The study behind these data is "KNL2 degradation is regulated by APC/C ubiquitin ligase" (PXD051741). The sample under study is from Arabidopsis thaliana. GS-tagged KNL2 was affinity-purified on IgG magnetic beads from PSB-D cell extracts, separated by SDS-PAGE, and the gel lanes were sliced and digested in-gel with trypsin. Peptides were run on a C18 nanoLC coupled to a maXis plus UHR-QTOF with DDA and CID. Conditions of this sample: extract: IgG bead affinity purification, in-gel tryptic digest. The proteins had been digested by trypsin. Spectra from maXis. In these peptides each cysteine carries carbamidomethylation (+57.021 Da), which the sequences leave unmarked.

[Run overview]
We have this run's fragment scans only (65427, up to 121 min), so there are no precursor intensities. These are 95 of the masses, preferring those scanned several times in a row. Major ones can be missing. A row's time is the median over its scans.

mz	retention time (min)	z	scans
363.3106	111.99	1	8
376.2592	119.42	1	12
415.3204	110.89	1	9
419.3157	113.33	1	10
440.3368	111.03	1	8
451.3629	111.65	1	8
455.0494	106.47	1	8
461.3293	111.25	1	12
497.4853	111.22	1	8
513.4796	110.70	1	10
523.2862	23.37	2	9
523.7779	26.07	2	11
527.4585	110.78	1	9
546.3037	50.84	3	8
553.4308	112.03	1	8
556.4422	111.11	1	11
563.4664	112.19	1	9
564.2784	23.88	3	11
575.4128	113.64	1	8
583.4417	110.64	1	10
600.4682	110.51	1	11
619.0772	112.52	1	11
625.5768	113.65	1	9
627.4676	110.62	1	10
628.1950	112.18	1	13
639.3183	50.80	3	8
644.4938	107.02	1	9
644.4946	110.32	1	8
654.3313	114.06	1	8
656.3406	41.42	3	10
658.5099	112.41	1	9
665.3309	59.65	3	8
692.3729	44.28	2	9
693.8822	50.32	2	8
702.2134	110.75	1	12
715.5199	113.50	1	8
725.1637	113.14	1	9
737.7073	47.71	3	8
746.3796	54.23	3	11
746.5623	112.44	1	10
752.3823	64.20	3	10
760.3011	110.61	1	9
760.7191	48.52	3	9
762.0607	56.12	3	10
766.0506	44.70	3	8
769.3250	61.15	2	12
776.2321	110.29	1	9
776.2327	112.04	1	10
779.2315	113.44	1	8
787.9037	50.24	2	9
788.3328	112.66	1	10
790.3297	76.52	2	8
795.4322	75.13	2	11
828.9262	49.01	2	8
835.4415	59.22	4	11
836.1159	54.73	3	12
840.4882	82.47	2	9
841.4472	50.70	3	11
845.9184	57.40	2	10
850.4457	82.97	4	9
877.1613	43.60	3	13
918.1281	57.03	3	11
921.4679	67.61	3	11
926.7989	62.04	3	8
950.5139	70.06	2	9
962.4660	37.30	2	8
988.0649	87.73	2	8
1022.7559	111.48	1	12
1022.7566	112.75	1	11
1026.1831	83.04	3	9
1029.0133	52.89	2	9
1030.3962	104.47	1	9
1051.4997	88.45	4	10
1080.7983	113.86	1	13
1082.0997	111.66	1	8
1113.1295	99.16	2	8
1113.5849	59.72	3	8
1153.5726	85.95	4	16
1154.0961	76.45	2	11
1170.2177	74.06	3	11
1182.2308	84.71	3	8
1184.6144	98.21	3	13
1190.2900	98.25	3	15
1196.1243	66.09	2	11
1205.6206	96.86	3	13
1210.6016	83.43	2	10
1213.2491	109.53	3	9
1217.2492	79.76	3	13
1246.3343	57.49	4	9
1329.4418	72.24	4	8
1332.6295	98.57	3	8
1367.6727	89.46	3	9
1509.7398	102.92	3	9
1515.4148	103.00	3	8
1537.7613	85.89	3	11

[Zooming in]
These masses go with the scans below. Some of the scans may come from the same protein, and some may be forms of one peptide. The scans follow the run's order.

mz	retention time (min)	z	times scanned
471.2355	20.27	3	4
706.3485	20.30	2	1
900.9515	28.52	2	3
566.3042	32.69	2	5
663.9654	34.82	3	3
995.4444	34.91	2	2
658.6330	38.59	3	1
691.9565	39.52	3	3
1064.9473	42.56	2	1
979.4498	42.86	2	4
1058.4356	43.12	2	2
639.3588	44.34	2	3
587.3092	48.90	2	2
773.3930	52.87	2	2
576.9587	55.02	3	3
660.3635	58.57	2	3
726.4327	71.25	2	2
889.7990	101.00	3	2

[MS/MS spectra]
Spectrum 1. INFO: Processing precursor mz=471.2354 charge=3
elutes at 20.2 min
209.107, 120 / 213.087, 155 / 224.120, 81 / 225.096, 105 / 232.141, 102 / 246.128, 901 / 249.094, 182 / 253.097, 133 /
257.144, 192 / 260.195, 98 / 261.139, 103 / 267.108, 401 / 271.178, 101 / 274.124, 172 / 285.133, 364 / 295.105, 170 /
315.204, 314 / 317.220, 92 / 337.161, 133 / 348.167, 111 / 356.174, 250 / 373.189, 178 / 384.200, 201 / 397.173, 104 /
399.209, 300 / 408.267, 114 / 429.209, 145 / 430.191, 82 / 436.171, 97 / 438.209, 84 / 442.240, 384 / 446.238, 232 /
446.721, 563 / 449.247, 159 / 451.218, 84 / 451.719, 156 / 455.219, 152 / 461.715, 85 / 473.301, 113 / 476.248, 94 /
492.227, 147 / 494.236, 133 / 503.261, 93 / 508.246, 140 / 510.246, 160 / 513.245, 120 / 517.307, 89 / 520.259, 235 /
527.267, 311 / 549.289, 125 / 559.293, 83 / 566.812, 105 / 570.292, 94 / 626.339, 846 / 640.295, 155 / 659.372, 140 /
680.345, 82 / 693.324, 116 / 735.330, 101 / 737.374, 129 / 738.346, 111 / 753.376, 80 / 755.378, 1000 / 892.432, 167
Fragment matches:
- y3 +HSR, 399.21
- y4 +Q, 527.27
- y5 +V, 626.34
- y6 +E, 755.38
- y7 +H, 892.43
- y7^2, 446.72
- b2 +CI, 274.12
- b3 +V, 373.19
- b4 +F, 520.26
- y4-17, 510.25
- y6-17, 738.35
- y7-17^2, 438.21
- a2, 246.13
- int HS, 225.10
- int HE, 267.11
- int FH, 285.13
- int VFH, 384.20
- int HEVQ, 494.24
- int VFHE, 513.25
Shortlist:
  CIVFHEVQHSR - confident
From: Eukaryotic translation initiation factor 3 subunit C (TIF3C1, O49160)

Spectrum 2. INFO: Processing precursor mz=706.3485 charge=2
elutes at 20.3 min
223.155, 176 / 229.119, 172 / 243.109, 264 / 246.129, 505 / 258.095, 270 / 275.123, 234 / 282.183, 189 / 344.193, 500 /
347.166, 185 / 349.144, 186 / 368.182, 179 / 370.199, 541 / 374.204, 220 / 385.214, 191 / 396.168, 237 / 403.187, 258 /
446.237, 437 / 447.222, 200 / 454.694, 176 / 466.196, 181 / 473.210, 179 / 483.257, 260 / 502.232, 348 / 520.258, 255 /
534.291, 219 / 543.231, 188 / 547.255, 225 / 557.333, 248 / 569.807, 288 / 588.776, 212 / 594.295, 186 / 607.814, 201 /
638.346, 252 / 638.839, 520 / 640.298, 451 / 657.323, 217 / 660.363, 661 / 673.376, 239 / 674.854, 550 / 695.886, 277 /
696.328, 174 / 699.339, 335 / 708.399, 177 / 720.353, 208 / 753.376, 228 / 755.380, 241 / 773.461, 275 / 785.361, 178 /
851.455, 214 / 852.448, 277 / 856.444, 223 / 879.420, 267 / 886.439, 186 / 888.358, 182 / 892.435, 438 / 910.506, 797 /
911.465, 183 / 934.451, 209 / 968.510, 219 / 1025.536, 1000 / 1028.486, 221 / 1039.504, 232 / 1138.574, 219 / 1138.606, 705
Same neutral mass as scan 1, at another charge and at about the same time. The peaks in common include scan 1's b4, y6 and y7.
Fragment matches:
- y6, 755.38
- y7 +H, 892.44
- y8 +F, 1039.50
- y9 +V, 1138.57
- b4, 520.26
- b5 +H, 657.32
- a2, 246.13
Shortlist:
  CIVFHEVQHSR - fairly confident
From: Eukaryotic translation initiation factor 3 subunit C (TIF3C1, O49160)
Likely also present: HHIDHITIPSSR/2 at m/z 706.87, with b2 275.12, y4 446.24, b5 640.30, y6 660.36, b6 753.38, y8 910.51, y9 1025.54

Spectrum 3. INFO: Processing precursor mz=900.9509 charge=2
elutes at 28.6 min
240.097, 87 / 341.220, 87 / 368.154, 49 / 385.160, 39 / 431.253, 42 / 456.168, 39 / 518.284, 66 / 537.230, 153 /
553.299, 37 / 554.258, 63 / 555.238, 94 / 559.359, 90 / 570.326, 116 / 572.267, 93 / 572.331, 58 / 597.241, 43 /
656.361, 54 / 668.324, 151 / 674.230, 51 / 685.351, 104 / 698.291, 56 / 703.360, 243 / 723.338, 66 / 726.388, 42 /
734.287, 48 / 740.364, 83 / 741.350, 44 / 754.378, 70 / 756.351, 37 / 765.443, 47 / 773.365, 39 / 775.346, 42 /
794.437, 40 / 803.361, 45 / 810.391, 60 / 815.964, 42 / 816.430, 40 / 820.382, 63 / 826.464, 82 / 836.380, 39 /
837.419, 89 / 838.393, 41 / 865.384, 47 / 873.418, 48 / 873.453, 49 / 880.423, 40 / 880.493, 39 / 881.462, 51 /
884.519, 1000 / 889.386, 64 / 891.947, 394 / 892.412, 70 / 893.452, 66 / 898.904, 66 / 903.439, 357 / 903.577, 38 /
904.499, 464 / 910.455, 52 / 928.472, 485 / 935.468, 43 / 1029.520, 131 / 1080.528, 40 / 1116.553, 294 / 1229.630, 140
Fragment matches:
- y7, 703.36
- y9 +PQ, 928.47
- y10 +T, 1029.52
- y11 +S, 1116.55
- y12 +L, 1229.63
- b5, 572.27
- b6 +L, 685.35
- y9-18, 910.46
- b2-17, 240.10
- b3-18, 368.15
- b4-17, 456.17
- b5-18, 554.26
- b5-17, 555.24
- b6-17, 668.32
- b7-18, 754.38
- b10-18, 1080.53
- p-18^2, 891.95
Shortlist:
  QQESVLSTPQPSPSTSK - fairly confident
From: Uncharacterized protein (AN1_LOCUS12521, A0A654F7D2)

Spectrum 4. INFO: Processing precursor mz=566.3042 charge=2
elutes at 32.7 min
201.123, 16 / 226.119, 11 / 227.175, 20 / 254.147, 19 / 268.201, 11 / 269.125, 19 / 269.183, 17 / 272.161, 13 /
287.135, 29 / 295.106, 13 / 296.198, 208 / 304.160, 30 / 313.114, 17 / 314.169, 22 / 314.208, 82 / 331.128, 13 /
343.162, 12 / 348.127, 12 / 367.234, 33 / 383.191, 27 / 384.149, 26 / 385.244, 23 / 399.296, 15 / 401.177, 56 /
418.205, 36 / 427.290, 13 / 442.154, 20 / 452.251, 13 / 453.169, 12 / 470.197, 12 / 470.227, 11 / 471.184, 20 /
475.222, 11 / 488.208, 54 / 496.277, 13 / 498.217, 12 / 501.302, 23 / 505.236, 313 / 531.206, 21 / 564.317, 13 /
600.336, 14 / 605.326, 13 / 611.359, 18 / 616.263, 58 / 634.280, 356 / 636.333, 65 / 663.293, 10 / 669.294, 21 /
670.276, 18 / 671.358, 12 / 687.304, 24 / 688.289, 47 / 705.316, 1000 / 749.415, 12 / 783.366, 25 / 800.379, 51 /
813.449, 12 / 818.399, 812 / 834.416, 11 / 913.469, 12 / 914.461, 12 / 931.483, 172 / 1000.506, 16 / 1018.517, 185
Fragment matches:
- y2 +ER, 304.16
- y3 +N, 418.21
- y4 +S, 505.24
- y5 +E, 634.28
- y6 +A, 705.32
- y7 +L, 818.40
- y8 +I, 931.48
- y9 +S, 1018.52
- b2 +LS, 201.12
- b3 +I, 314.21
- b4 +L, 427.29
- y2-17, 287.14
- y3-17, 401.18
- y4-17, 488.21
- y5-18, 616.26
- y6-18, 687.30
- y6-17, 688.29
- y7-18, 800.38
- y8-18, 913.47
- y8-17, 914.46
- y9-18, 1000.51
- b3-18, 296.20
- a4, 399.30
- int IL, 227.18
- int LAE, 314.17
- int SILA, 385.24
Shortlist:
  LSILAESNER - confident
From: Eukaryotic translation initiation factor 3 subunit C (TIF3C1, O49160)

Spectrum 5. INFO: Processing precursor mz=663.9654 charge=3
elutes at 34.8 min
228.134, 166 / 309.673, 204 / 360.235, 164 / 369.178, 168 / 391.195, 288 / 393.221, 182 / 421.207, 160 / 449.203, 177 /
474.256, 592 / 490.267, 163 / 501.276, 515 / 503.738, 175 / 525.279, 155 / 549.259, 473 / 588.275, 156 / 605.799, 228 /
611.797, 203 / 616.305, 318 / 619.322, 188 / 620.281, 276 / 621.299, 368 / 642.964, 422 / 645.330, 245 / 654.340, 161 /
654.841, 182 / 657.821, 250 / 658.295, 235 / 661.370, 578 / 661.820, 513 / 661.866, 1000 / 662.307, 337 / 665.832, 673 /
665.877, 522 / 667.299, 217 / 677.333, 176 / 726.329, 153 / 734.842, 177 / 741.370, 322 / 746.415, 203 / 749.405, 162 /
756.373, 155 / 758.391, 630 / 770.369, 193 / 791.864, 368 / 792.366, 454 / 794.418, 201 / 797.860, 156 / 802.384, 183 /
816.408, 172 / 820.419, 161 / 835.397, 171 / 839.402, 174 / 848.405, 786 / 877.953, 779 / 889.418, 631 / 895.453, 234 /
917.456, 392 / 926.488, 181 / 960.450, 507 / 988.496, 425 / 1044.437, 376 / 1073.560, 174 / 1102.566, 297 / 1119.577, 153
Fragment matches:
- y4, 501.28
- y5 +D, 616.31
- y6 +W, 802.38
- y7 +S, 889.42
- y8 +A, 960.45
- y9^2 +H, 549.26
- y10^2 +L, 605.80
- y12^2 +EE, 734.84
- y13^2 +N, 791.86
- y14^2 +I, 848.41
- y12-17^2, 726.33
- y14-18^2, 839.40
- y13^2 isotope, 792.37
Shortlist:
  M[+15.9949]M[+15.9949]INEELHASWDQPTR - confident
From: Eukaryotic translation initiation factor 3 subunit C (TIF3C1, O49160)

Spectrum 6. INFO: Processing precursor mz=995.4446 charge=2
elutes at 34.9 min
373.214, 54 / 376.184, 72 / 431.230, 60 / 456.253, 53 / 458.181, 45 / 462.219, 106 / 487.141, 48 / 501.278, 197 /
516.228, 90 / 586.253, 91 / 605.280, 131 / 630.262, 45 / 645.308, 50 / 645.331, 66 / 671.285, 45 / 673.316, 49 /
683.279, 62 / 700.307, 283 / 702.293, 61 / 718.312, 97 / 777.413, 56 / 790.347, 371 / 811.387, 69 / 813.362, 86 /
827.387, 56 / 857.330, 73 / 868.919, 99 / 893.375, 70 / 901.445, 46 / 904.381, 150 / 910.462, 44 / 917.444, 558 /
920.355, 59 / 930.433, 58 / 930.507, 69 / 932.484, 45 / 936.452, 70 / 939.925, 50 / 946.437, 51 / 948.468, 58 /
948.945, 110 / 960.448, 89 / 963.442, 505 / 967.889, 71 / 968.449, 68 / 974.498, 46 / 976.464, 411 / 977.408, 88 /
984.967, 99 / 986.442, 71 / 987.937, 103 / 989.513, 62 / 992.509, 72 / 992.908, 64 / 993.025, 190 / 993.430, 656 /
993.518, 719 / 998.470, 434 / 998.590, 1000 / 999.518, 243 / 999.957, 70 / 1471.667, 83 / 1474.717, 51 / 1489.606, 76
Fragment matches:
- y3 +PTR, 373.21
- y4 +Q, 501.28
- y8, 960.45
- b7, 893.38
- b12, 1489.61
- p-64^2, 963.44
- p-18^2, 986.44
Shortlist:
  M[+15.9949]M[+15.9949]INEELHASWDQPTR - fairly confident
From: Eukaryotic translation initiation factor 3 subunit C (TIF3C1, O49160)

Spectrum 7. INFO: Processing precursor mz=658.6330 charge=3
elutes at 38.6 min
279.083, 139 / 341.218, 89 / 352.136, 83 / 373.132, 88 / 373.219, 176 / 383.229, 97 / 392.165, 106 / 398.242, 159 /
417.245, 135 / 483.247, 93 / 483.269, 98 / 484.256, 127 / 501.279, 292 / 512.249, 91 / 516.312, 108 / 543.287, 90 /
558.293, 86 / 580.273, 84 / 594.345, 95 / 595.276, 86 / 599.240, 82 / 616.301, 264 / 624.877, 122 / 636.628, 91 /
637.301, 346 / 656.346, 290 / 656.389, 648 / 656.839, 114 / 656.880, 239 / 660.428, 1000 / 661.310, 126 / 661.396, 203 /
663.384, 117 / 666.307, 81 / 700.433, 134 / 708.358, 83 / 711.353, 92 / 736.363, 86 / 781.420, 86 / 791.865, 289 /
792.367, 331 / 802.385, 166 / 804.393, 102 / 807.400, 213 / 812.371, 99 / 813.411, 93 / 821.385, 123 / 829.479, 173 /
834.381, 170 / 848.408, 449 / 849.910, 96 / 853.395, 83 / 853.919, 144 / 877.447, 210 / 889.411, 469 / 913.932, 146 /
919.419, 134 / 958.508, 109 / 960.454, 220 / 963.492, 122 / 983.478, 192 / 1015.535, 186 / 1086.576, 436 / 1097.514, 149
Relative to scan 5, this peptide measures about 16.00 Da lighter. The peaks in common include scan 5's y4, y5, y6, y7, y8, y13^2 and y14^2.
Fragment matches:
- y3 +PTR, 373.22
- y4 +Q, 501.28
- y5 +D, 616.30
- y6 +W, 802.39
- y7 +S, 889.41
- y8 +A, 960.45
- y9 +H, 1097.51
- y13^2, 791.87
- y14^2 +I, 848.41
- y15^2 +M, 913.93
- b2 +M[+15.9949]M, 279.08
- b3 +I, 392.17
- y4-18, 483.27
- y4-17, 484.26
- p-64^3, 637.30
- int NEE, 373.13
- y13^2 isotope, 792.37
Shortlist:
  M[+15.9949]MINEELHASWDQPTR - leaning
  MM[+15.9949]INEELHASWDQPTR - doubtful
Localization is not certain.
From: Eukaryotic translation initiation factor 3 subunit C (TIF3C1, O49160)

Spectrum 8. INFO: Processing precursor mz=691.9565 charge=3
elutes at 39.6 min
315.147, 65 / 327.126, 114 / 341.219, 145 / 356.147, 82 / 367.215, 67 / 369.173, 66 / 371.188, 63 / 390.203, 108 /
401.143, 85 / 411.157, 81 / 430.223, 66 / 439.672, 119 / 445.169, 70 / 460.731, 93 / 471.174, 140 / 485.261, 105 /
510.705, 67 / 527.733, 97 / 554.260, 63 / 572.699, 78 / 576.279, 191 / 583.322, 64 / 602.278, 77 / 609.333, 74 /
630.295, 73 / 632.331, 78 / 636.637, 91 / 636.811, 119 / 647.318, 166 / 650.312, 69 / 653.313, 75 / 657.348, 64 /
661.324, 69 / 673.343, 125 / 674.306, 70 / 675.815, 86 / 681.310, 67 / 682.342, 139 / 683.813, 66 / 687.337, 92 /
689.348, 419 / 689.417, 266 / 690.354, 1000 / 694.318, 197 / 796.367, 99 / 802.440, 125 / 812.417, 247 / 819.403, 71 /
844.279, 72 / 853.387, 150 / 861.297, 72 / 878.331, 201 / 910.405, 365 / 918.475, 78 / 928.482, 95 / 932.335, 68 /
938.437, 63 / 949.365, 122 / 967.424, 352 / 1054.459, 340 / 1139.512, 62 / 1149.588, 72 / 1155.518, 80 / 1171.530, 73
Fragment matches:
- y3 +QDK, 390.20
- y4 +W, 576.28
- y6 +GY, 796.37
- y7 +G, 853.39
- y8 +G, 910.41
- y9 +G, 967.42
- y10 +S, 1054.46
- y10^2, 527.73
- b8, 878.33
- b9 +A, 949.37
- b8-17, 861.30
- b9-17, 932.34
Shortlist:
  DNNQDYAGAASGGGGYWQDK - fairly confident
From: Eukaryotic translation initiation factor 3 subunit C (TIF3C1, O49160)

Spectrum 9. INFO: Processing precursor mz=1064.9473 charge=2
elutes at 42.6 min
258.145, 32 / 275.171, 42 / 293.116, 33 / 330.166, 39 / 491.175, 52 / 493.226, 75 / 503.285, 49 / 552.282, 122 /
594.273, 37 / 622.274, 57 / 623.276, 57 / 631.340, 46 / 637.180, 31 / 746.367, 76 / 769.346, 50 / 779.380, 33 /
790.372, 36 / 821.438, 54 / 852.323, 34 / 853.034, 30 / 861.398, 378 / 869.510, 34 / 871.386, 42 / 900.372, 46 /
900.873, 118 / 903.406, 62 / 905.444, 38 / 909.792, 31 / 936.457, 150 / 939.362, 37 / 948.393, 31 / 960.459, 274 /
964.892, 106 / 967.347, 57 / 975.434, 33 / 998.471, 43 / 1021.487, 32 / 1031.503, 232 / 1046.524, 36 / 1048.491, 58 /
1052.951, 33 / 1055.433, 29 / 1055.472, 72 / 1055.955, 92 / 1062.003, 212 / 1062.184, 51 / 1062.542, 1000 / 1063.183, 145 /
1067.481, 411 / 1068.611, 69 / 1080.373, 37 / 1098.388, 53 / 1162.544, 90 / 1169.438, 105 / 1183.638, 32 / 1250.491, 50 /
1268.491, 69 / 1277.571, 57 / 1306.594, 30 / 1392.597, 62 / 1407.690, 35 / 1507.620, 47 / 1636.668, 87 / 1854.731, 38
Fragment matches:
- y2 +QK, 275.17
- y4 +DI, 503.29
- y5 +Q, 631.34
- y6 +D, 746.37
- y7 +D, 861.40
- y8 +V, 960.46
- y9 +A, 1031.50
- y10 +M, 1162.54
- y11 +D, 1277.57
- y12 +D, 1392.60
- y13 +D, 1507.62
- y14 +E, 1636.67
- y15^2 +Y, 900.37
- y16^2 +E, 964.89
- b3 +SIE, 330.17
- b4 +Y, 493.23
- b5 +E, 622.27
- b7 +DD, 852.32
- b8 +D, 967.35
- b9 +M, 1098.39
- b10 +A, 1169.44
- b11 +V, 1268.49
- b16, 1854.73
- y2-17, 258.15
- b9-18, 1080.37
- b11-18, 1250.49
- a8, 939.36
- p-18^2, 1055.96
- int EY, 293.12
Shortlist:
  SIEYEDDDMAVDDQDIQK - confident
From: La-related protein 1A (LARP1A, Q940X9)

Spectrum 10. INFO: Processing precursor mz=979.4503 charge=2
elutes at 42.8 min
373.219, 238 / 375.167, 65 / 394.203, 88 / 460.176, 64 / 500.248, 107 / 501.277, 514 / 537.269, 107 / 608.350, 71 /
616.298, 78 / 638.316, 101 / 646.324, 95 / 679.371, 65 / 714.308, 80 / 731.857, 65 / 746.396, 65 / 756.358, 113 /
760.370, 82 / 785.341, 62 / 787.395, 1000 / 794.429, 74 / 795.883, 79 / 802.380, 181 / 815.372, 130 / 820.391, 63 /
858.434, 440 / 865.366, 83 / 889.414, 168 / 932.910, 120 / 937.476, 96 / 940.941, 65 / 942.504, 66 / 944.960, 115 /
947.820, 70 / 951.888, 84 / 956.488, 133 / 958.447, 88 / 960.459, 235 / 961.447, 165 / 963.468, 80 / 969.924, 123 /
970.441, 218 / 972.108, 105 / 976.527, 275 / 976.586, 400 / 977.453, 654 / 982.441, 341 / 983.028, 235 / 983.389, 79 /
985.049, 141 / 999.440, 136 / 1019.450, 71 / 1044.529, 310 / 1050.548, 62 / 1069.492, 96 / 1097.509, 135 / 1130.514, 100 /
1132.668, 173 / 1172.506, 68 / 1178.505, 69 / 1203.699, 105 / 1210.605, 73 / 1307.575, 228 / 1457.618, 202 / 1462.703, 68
Against scan 5, the neutral mass is about 31.99 Da lighter. Recurring here: that scan's y4, y5, y6, y7 and y8.
Fragment matches:
- y3 +PTR, 373.22
- y4 +Q, 501.28
- y5 +D, 616.30
- y6 +W, 802.38
- y7 +S, 889.41
- y8 +A, 960.46
- y9 +H, 1097.51
- y10 +L, 1210.61
- b9, 1069.49
- b12 +SWD, 1457.62
- p-18^2, 970.44
Shortlist:
  MMINEELHASWDQPTR - confident
From: Eukaryotic translation initiation factor 3 subunit C (TIF3C1, O49160)

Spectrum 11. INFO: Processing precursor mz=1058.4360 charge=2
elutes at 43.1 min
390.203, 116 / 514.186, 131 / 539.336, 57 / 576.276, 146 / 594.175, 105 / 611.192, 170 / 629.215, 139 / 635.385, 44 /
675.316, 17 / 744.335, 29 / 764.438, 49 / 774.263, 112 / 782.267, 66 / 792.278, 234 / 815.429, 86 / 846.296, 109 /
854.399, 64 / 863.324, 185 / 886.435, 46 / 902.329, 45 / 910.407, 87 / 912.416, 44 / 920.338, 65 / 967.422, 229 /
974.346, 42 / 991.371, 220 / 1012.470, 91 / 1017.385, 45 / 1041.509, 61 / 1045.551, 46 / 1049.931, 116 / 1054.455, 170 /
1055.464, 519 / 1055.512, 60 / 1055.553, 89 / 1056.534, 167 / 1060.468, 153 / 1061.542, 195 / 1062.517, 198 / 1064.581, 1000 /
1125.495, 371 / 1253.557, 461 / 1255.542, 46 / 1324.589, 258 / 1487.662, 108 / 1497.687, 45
Relative to scan 8, the neutral mass is about 42.01 Da heavier. The peaks in common include scan 8's y3, y4, y8, y9 and y10. Moved by the same mass: scan 8's b8 to 920.34, b9 to 991.37.
Fragment matches:
- y3 +QDK, 390.20
- y4 +W, 576.28
- y8, 910.41
- y9 +G, 967.42
- y10 +S, 1054.46
- y11 +A, 1125.50
- y13 +GA, 1253.56
- y14 +A, 1324.59
- y15 +Y, 1487.66
- y15^2, 744.34
- b4, 514.19
- b5 +D, 629.22
- b6 +Y, 792.28
- b7 +A, 863.32
- b8 +G, 920.34
- b9 +A, 991.37
- b6-18, 774.26
- b7-17, 846.30
- b8-18, 902.33
- b9-17, 974.35
- p-17^2, 1049.93
Shortlist:
  [+42.0106]-DNNQDYAGAASGGGGYWQDK - leaning
From: Eukaryotic translation initiation factor 3 subunit C (TIF3C1, O49160), if the peptide is right

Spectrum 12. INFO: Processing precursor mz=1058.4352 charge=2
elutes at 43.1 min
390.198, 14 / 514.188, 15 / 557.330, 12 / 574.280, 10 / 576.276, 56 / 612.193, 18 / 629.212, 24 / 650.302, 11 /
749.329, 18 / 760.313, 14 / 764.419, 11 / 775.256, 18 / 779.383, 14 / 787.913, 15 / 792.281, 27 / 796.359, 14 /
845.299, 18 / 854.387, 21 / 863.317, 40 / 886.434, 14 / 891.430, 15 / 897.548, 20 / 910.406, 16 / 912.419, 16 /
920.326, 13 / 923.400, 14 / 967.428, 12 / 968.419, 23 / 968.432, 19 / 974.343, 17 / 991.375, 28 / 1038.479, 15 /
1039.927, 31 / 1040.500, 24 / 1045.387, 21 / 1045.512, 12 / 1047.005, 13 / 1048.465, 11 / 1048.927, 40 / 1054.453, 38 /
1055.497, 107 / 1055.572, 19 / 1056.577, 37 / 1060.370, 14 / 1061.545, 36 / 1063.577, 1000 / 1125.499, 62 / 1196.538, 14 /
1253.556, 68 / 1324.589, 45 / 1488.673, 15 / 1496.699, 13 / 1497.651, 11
Compared with scan 8, the neutral mass is about 42.01 Da heavier. Recurring here: scan 8's y3, y4, y6, y8, y9 and y10. Moved by the same mass: that scan's b8 to 920.33, b9 to 991.38.
Fragment matches:
- y3 +QDK, 390.20
- y4 +W, 576.28
- y6 +GY, 796.36
- y8 +GG, 910.41
- y9 +G, 967.43
- y10 +S, 1054.45
- y11 +A, 1125.50
- y12 +A, 1196.54
- y13 +G, 1253.56
- y14 +A, 1324.59
- b4, 514.19
- b5 +D, 629.21
- b6 +Y, 792.28
- b7 +A, 863.32
- b8 +G, 920.33
- b9 +A, 991.38
- b5-17, 612.19
- b6-17, 775.26
- b7-18, 845.30
- b9-17, 974.34
- b10-17, 1045.39
Shortlist:
  [+42.0106]-DNNQDYAGAASGGGGYWQDK - leaning
From: Eukaryotic translation initiation factor 3 subunit C (TIF3C1, O49160), if the peptide is right

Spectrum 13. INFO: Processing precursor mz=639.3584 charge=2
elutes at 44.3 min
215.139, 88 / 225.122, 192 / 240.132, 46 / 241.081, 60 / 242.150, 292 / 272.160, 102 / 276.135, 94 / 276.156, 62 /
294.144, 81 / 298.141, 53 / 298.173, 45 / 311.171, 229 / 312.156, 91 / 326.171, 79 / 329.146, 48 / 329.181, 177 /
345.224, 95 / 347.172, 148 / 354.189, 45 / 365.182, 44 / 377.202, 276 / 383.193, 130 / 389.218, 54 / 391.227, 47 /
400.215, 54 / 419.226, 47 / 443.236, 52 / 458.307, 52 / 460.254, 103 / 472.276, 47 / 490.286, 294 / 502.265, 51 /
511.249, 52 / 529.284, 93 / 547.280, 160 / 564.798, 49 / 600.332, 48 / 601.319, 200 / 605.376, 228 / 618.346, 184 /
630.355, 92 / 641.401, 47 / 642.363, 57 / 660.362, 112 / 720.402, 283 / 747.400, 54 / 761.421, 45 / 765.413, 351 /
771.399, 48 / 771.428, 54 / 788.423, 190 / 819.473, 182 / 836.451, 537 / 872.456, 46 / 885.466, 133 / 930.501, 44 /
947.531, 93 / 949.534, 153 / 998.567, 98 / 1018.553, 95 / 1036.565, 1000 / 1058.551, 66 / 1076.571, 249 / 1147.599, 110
Fragment matches:
- y2 +EK, 276.16
- y3 +T, 377.20
- y4 +L, 490.29
- y5 +Q, 618.35
- y6 +F, 765.41
- y7 +A, 836.45
- y8 +L, 949.53
- y9 +S, 1036.57
- b2 +LQ, 242.15
- b3 +S, 329.18
- b7, 788.42
- y4-18, 472.28
- y5-18, 600.33
- y5-17, 601.32
- y6-18, 747.40
- y9-18, 1018.55
- y10-17, 1147.60
- b2-17, 225.12
- b3-18, 311.17
- b3-17, 312.16
- b6-18, 642.36
- b7-17, 771.40
- p-18^2, 630.36
- int LT, 215.14
- int SLA, 272.16
- int FQ, 276.14
- int AFQ, 347.17
- int FQL, 389.22
- int QSLA, 400.22
- int SLAF, 419.23
- int LAFQ, 460.25
Shortlist:
  LQSLAFQLTEK - confident
From: Eukaryotic translation initiation factor 3 subunit C (TIF3C1, O49160)
Likely also present: AQEQVDFIIGR/2 at m/z 638.34, with b3 329.15, y3 345.22, y4 458.31, y5 605.38, y6 720.40, y7 819.47, y8 947.53, y9 1076.57

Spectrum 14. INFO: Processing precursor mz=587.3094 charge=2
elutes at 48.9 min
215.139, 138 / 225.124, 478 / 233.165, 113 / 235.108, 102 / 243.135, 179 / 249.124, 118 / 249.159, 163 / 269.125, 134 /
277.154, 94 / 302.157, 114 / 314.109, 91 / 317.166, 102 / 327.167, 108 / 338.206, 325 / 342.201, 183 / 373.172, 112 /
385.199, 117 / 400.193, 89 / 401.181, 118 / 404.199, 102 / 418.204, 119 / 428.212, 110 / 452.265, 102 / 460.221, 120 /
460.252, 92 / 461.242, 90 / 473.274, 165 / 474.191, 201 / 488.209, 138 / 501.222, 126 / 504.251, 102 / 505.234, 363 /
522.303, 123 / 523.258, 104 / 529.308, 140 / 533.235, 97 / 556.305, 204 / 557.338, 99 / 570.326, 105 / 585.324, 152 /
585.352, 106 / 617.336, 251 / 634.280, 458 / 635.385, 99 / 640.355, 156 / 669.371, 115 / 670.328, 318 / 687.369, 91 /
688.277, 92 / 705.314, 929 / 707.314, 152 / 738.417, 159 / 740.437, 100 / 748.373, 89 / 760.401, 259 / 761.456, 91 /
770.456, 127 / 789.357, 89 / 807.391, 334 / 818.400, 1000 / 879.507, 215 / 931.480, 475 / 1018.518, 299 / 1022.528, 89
Against scan 4, this peptide measures about 42.01 Da heavier. The peaks in common include scan 4's y3, y4, y5, y6, y7, y8 and y9. Shifted by that mass: scan 4's b2 to 243.14.
Fragment matches:
- y3 +NER, 418.20
- y4 +S, 505.23
- y5 +E, 634.28
- y6 +A, 705.31
- y7 +L, 818.40
- y8 +I, 931.48
- y9 +S, 1018.52
- b2 +[+42.0106]-LS, 243.14
- b6, 669.37
- y3-18, 400.19
- y3-17, 401.18
- y4-17, 488.21
- y6-17, 688.28
- b2-18, 225.12
- b3-18, 338.21
- a2, 215.14
Shortlist:
  [+42.0106]-LSILAESNER - fairly confident
From: Eukaryotic translation initiation factor 3 subunit C (TIF3C1, O49160)

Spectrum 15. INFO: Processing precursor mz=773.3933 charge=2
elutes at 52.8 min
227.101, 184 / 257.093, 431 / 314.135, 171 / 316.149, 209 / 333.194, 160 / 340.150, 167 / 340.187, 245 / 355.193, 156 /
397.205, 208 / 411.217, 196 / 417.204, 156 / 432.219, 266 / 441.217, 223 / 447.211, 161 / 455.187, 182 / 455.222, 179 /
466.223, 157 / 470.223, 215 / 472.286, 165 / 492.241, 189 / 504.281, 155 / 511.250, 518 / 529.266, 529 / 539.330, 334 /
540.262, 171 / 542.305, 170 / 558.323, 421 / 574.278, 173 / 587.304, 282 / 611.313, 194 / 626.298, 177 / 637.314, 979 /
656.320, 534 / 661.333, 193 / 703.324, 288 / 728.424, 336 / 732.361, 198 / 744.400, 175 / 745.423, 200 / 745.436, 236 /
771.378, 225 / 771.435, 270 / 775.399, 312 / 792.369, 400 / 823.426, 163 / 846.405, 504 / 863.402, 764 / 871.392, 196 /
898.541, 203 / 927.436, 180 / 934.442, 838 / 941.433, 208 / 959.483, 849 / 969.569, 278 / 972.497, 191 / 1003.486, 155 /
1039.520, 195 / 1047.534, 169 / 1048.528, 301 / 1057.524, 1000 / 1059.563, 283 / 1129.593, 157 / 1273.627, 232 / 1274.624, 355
Fragment matches:
- y4, 432.22
- y6 +TQ, 661.33
- y7 +A, 732.36
- y8 +N, 846.41
- y9 +L, 959.48
- y11 +AV, 1129.59
- b3 +DSL, 316.15
- b4 +T, 417.20
- b6 +AV, 587.30
- b5-18, 470.22
Shortlist:
  DSLTAVLNATQAADR - confident
From: Calmodulin-binding transcription activator 2 (CAMTA2, Q6NPP4)
Likely also present: WSPELAAACEVWK/2 at m/z 773.87, with y2 333.19, y6 792.37, y7 863.40, y8 934.44, y9 1047.53, y11 1273.63

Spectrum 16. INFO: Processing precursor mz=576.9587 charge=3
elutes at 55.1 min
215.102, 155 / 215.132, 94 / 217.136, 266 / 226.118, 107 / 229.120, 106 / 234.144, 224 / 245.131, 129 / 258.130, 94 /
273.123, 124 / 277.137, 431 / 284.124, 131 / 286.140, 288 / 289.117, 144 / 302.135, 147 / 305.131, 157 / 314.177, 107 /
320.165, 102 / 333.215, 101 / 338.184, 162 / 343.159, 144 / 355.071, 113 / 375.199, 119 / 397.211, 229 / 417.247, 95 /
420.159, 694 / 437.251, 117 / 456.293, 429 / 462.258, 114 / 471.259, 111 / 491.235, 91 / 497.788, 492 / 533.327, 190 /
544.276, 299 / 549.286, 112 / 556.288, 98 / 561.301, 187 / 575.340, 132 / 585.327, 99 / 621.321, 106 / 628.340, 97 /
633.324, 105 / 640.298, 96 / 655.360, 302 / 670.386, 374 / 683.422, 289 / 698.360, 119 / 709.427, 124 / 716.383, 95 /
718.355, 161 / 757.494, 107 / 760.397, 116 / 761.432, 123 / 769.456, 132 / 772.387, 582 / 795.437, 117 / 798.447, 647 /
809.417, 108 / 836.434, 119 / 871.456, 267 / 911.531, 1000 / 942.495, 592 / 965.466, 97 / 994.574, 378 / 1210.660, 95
Fragment matches:
- y2 +SK, 234.14
- y3 +V, 333.22
- y5 +SI, 533.33
- y6 +H, 670.39
- y7 +V, 769.46
- y9 +PQ, 994.57
- y9^2, 497.79
- y11 +SE, 1210.66
- y12^2 +V, 655.36
- b2 +[+26.0157]-MF, 305.13
- b3 +D, 420.16
- a2, 277.14
- int DVS-18, 284.12
- int DVS, 302.14
- int HSI, 338.18
- int VHSI, 437.25
Shortlist:
  [+26.0157]-MFDVSEPQVHSIVSK - fairly confident
From: Eukaryotic translation initiation factor 3 subunit C (TIF3C1, O49160)

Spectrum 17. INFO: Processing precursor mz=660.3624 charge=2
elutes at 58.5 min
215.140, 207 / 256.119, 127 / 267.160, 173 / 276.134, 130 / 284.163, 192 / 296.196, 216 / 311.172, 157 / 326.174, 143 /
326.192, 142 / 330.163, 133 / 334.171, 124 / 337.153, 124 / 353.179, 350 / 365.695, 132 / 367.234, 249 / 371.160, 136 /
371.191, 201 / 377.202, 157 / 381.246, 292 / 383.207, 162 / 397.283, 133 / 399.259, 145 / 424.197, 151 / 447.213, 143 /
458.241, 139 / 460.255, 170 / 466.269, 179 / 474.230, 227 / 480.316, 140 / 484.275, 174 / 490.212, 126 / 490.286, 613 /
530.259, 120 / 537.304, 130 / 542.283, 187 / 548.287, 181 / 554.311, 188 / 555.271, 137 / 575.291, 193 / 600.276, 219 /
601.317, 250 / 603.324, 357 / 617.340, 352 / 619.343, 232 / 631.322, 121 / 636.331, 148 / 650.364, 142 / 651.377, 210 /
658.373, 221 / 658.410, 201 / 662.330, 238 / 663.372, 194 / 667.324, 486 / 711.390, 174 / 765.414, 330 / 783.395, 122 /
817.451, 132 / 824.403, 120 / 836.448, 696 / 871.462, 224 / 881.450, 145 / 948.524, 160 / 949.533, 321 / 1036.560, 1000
Compared with scan 13, this peptide measures about 42.01 Da heavier. Shared peaks include scan 13's y3, y4, y6, y7, y8 and y9. Shifted by that mass: scan 13's b2 to 284.16, b3 to 371.19.
Fragment matches:
- y3 +TEK, 377.20
- y4 +L, 490.29
- y6 +FQ, 765.41
- y6^2, 383.21
- y7 +A, 836.45
- y8 +L, 949.53
- y9 +S, 1036.56
- b2 +[+42.0106]-LQ, 284.16
- b3 +S, 371.19
- b4 +L, 484.28
- y5-17, 601.32
- b3-18, 353.18
- b4-18, 466.27
- b5-18, 537.30
- int LAFQ, 460.26
Shortlist:
  [+42.0106]-LQSLAFQLTEK - fairly confident
From: Eukaryotic translation initiation factor 3 subunit C (TIF3C1, O49160)

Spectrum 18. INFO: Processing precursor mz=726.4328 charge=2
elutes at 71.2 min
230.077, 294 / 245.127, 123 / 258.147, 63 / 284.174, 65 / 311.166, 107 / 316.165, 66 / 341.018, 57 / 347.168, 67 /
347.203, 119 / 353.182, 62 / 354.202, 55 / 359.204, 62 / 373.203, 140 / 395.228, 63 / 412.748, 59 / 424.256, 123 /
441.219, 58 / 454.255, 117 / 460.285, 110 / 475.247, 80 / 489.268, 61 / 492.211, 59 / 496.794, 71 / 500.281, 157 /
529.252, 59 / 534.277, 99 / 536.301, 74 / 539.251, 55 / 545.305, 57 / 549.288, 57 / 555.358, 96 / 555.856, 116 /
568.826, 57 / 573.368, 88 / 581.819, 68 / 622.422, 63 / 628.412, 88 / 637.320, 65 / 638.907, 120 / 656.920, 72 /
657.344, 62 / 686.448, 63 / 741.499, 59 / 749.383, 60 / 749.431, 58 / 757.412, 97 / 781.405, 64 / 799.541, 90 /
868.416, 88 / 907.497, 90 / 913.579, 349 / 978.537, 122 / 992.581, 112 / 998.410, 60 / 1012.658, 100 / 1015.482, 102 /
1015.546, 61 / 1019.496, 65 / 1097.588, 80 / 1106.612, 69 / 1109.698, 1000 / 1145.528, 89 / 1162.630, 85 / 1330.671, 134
Fragment matches:
- y3 +ATR, 347.20
- y4 +I, 460.29
- y5 +L, 573.37
- y6 +L, 686.45
- y7 +L, 799.54
- y8 +N, 913.58
- y9 +V, 1012.66
- y10 +P, 1109.70
- y10^2, 555.36
- b2 +DN, 230.08
- b9, 992.58
- b7-17, 749.38
- int NLPV, 424.26
- y10^2 isotope, 555.86
Shortlist:
  DNLPVNLLLIATR - confident
From: Uncharacterized protein (AN1_LOCUS12521, A0A654F7D2)

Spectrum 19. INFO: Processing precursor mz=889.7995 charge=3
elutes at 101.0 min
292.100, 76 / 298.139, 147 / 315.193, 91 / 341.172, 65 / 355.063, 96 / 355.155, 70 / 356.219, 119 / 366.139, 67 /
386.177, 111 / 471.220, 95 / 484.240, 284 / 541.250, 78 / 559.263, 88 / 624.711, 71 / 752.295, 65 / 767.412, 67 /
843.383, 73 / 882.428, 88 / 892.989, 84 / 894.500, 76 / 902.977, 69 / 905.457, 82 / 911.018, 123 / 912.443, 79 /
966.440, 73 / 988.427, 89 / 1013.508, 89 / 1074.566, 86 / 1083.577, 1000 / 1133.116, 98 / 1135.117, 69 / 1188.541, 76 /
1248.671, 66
Fragment matches: no ion series assigned
Shortlist: unassigned

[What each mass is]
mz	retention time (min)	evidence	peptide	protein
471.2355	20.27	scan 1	CIVFHEVQHSR	TIF3C1
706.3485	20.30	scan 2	CIVFHEVQHSR	TIF3C1
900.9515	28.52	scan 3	QQESVLSTPQPSPSTSK	Uncharacterized protein (A0A654F7D2)
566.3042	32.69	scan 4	LSILAESNER	TIF3C1
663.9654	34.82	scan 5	M[+15.9949]M[+15.9949]INEELHASWDQPTR	TIF3C1
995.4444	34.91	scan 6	M[+15.9949]M[+15.9949]INEELHASWDQPTR	TIF3C1
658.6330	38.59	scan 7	M[+15.9949]MINEELHASWDQPTR (site uncertain)	TIF3C1
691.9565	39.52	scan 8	DNNQDYAGAASGGGGYWQDK	TIF3C1
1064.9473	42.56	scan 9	SIEYEDDDMAVDDQDIQK	LARP1A
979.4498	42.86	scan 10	MMINEELHASWDQPTR	TIF3C1
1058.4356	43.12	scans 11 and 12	[+42.0106]-DNNQDYAGAASGGGGYWQDK (uncertain)	TIF3C1, if the peptide is right
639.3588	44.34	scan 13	LQSLAFQLTEK	TIF3C1
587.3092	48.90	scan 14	[+42.0106]-LSILAESNER	TIF3C1
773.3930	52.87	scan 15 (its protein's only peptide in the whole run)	DSLTAVLNATQAADR	CAMTA2 (rests on one peptide)
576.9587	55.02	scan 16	[+26.0157]-MFDVSEPQVHSIVSK	TIF3C1
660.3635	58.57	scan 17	[+42.0106]-LQSLAFQLTEK	TIF3C1
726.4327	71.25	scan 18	DNLPVNLLLIATR	Uncharacterized protein (A0A654F7D2)
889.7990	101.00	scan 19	unlabelled	-

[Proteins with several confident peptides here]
- Scans 1, 2, 4, 5, 6, 7, 8, 10, 13, 14, 16 and 17: 6 peptides of Eukaryotic translation initiation factor 3 subunit C (TIF3C1, O49160). These scans cover residues 737-799 and 818-837 of its 900 residues. Scans 11 and 12 may belong here too.
- Scans 3 and 18: 2 peptides of Uncharacterized protein (AN1_LOCUS12521, A0A654F7D2). These scans cover residues 808-820 and 1335-1351 of its 1379 residues.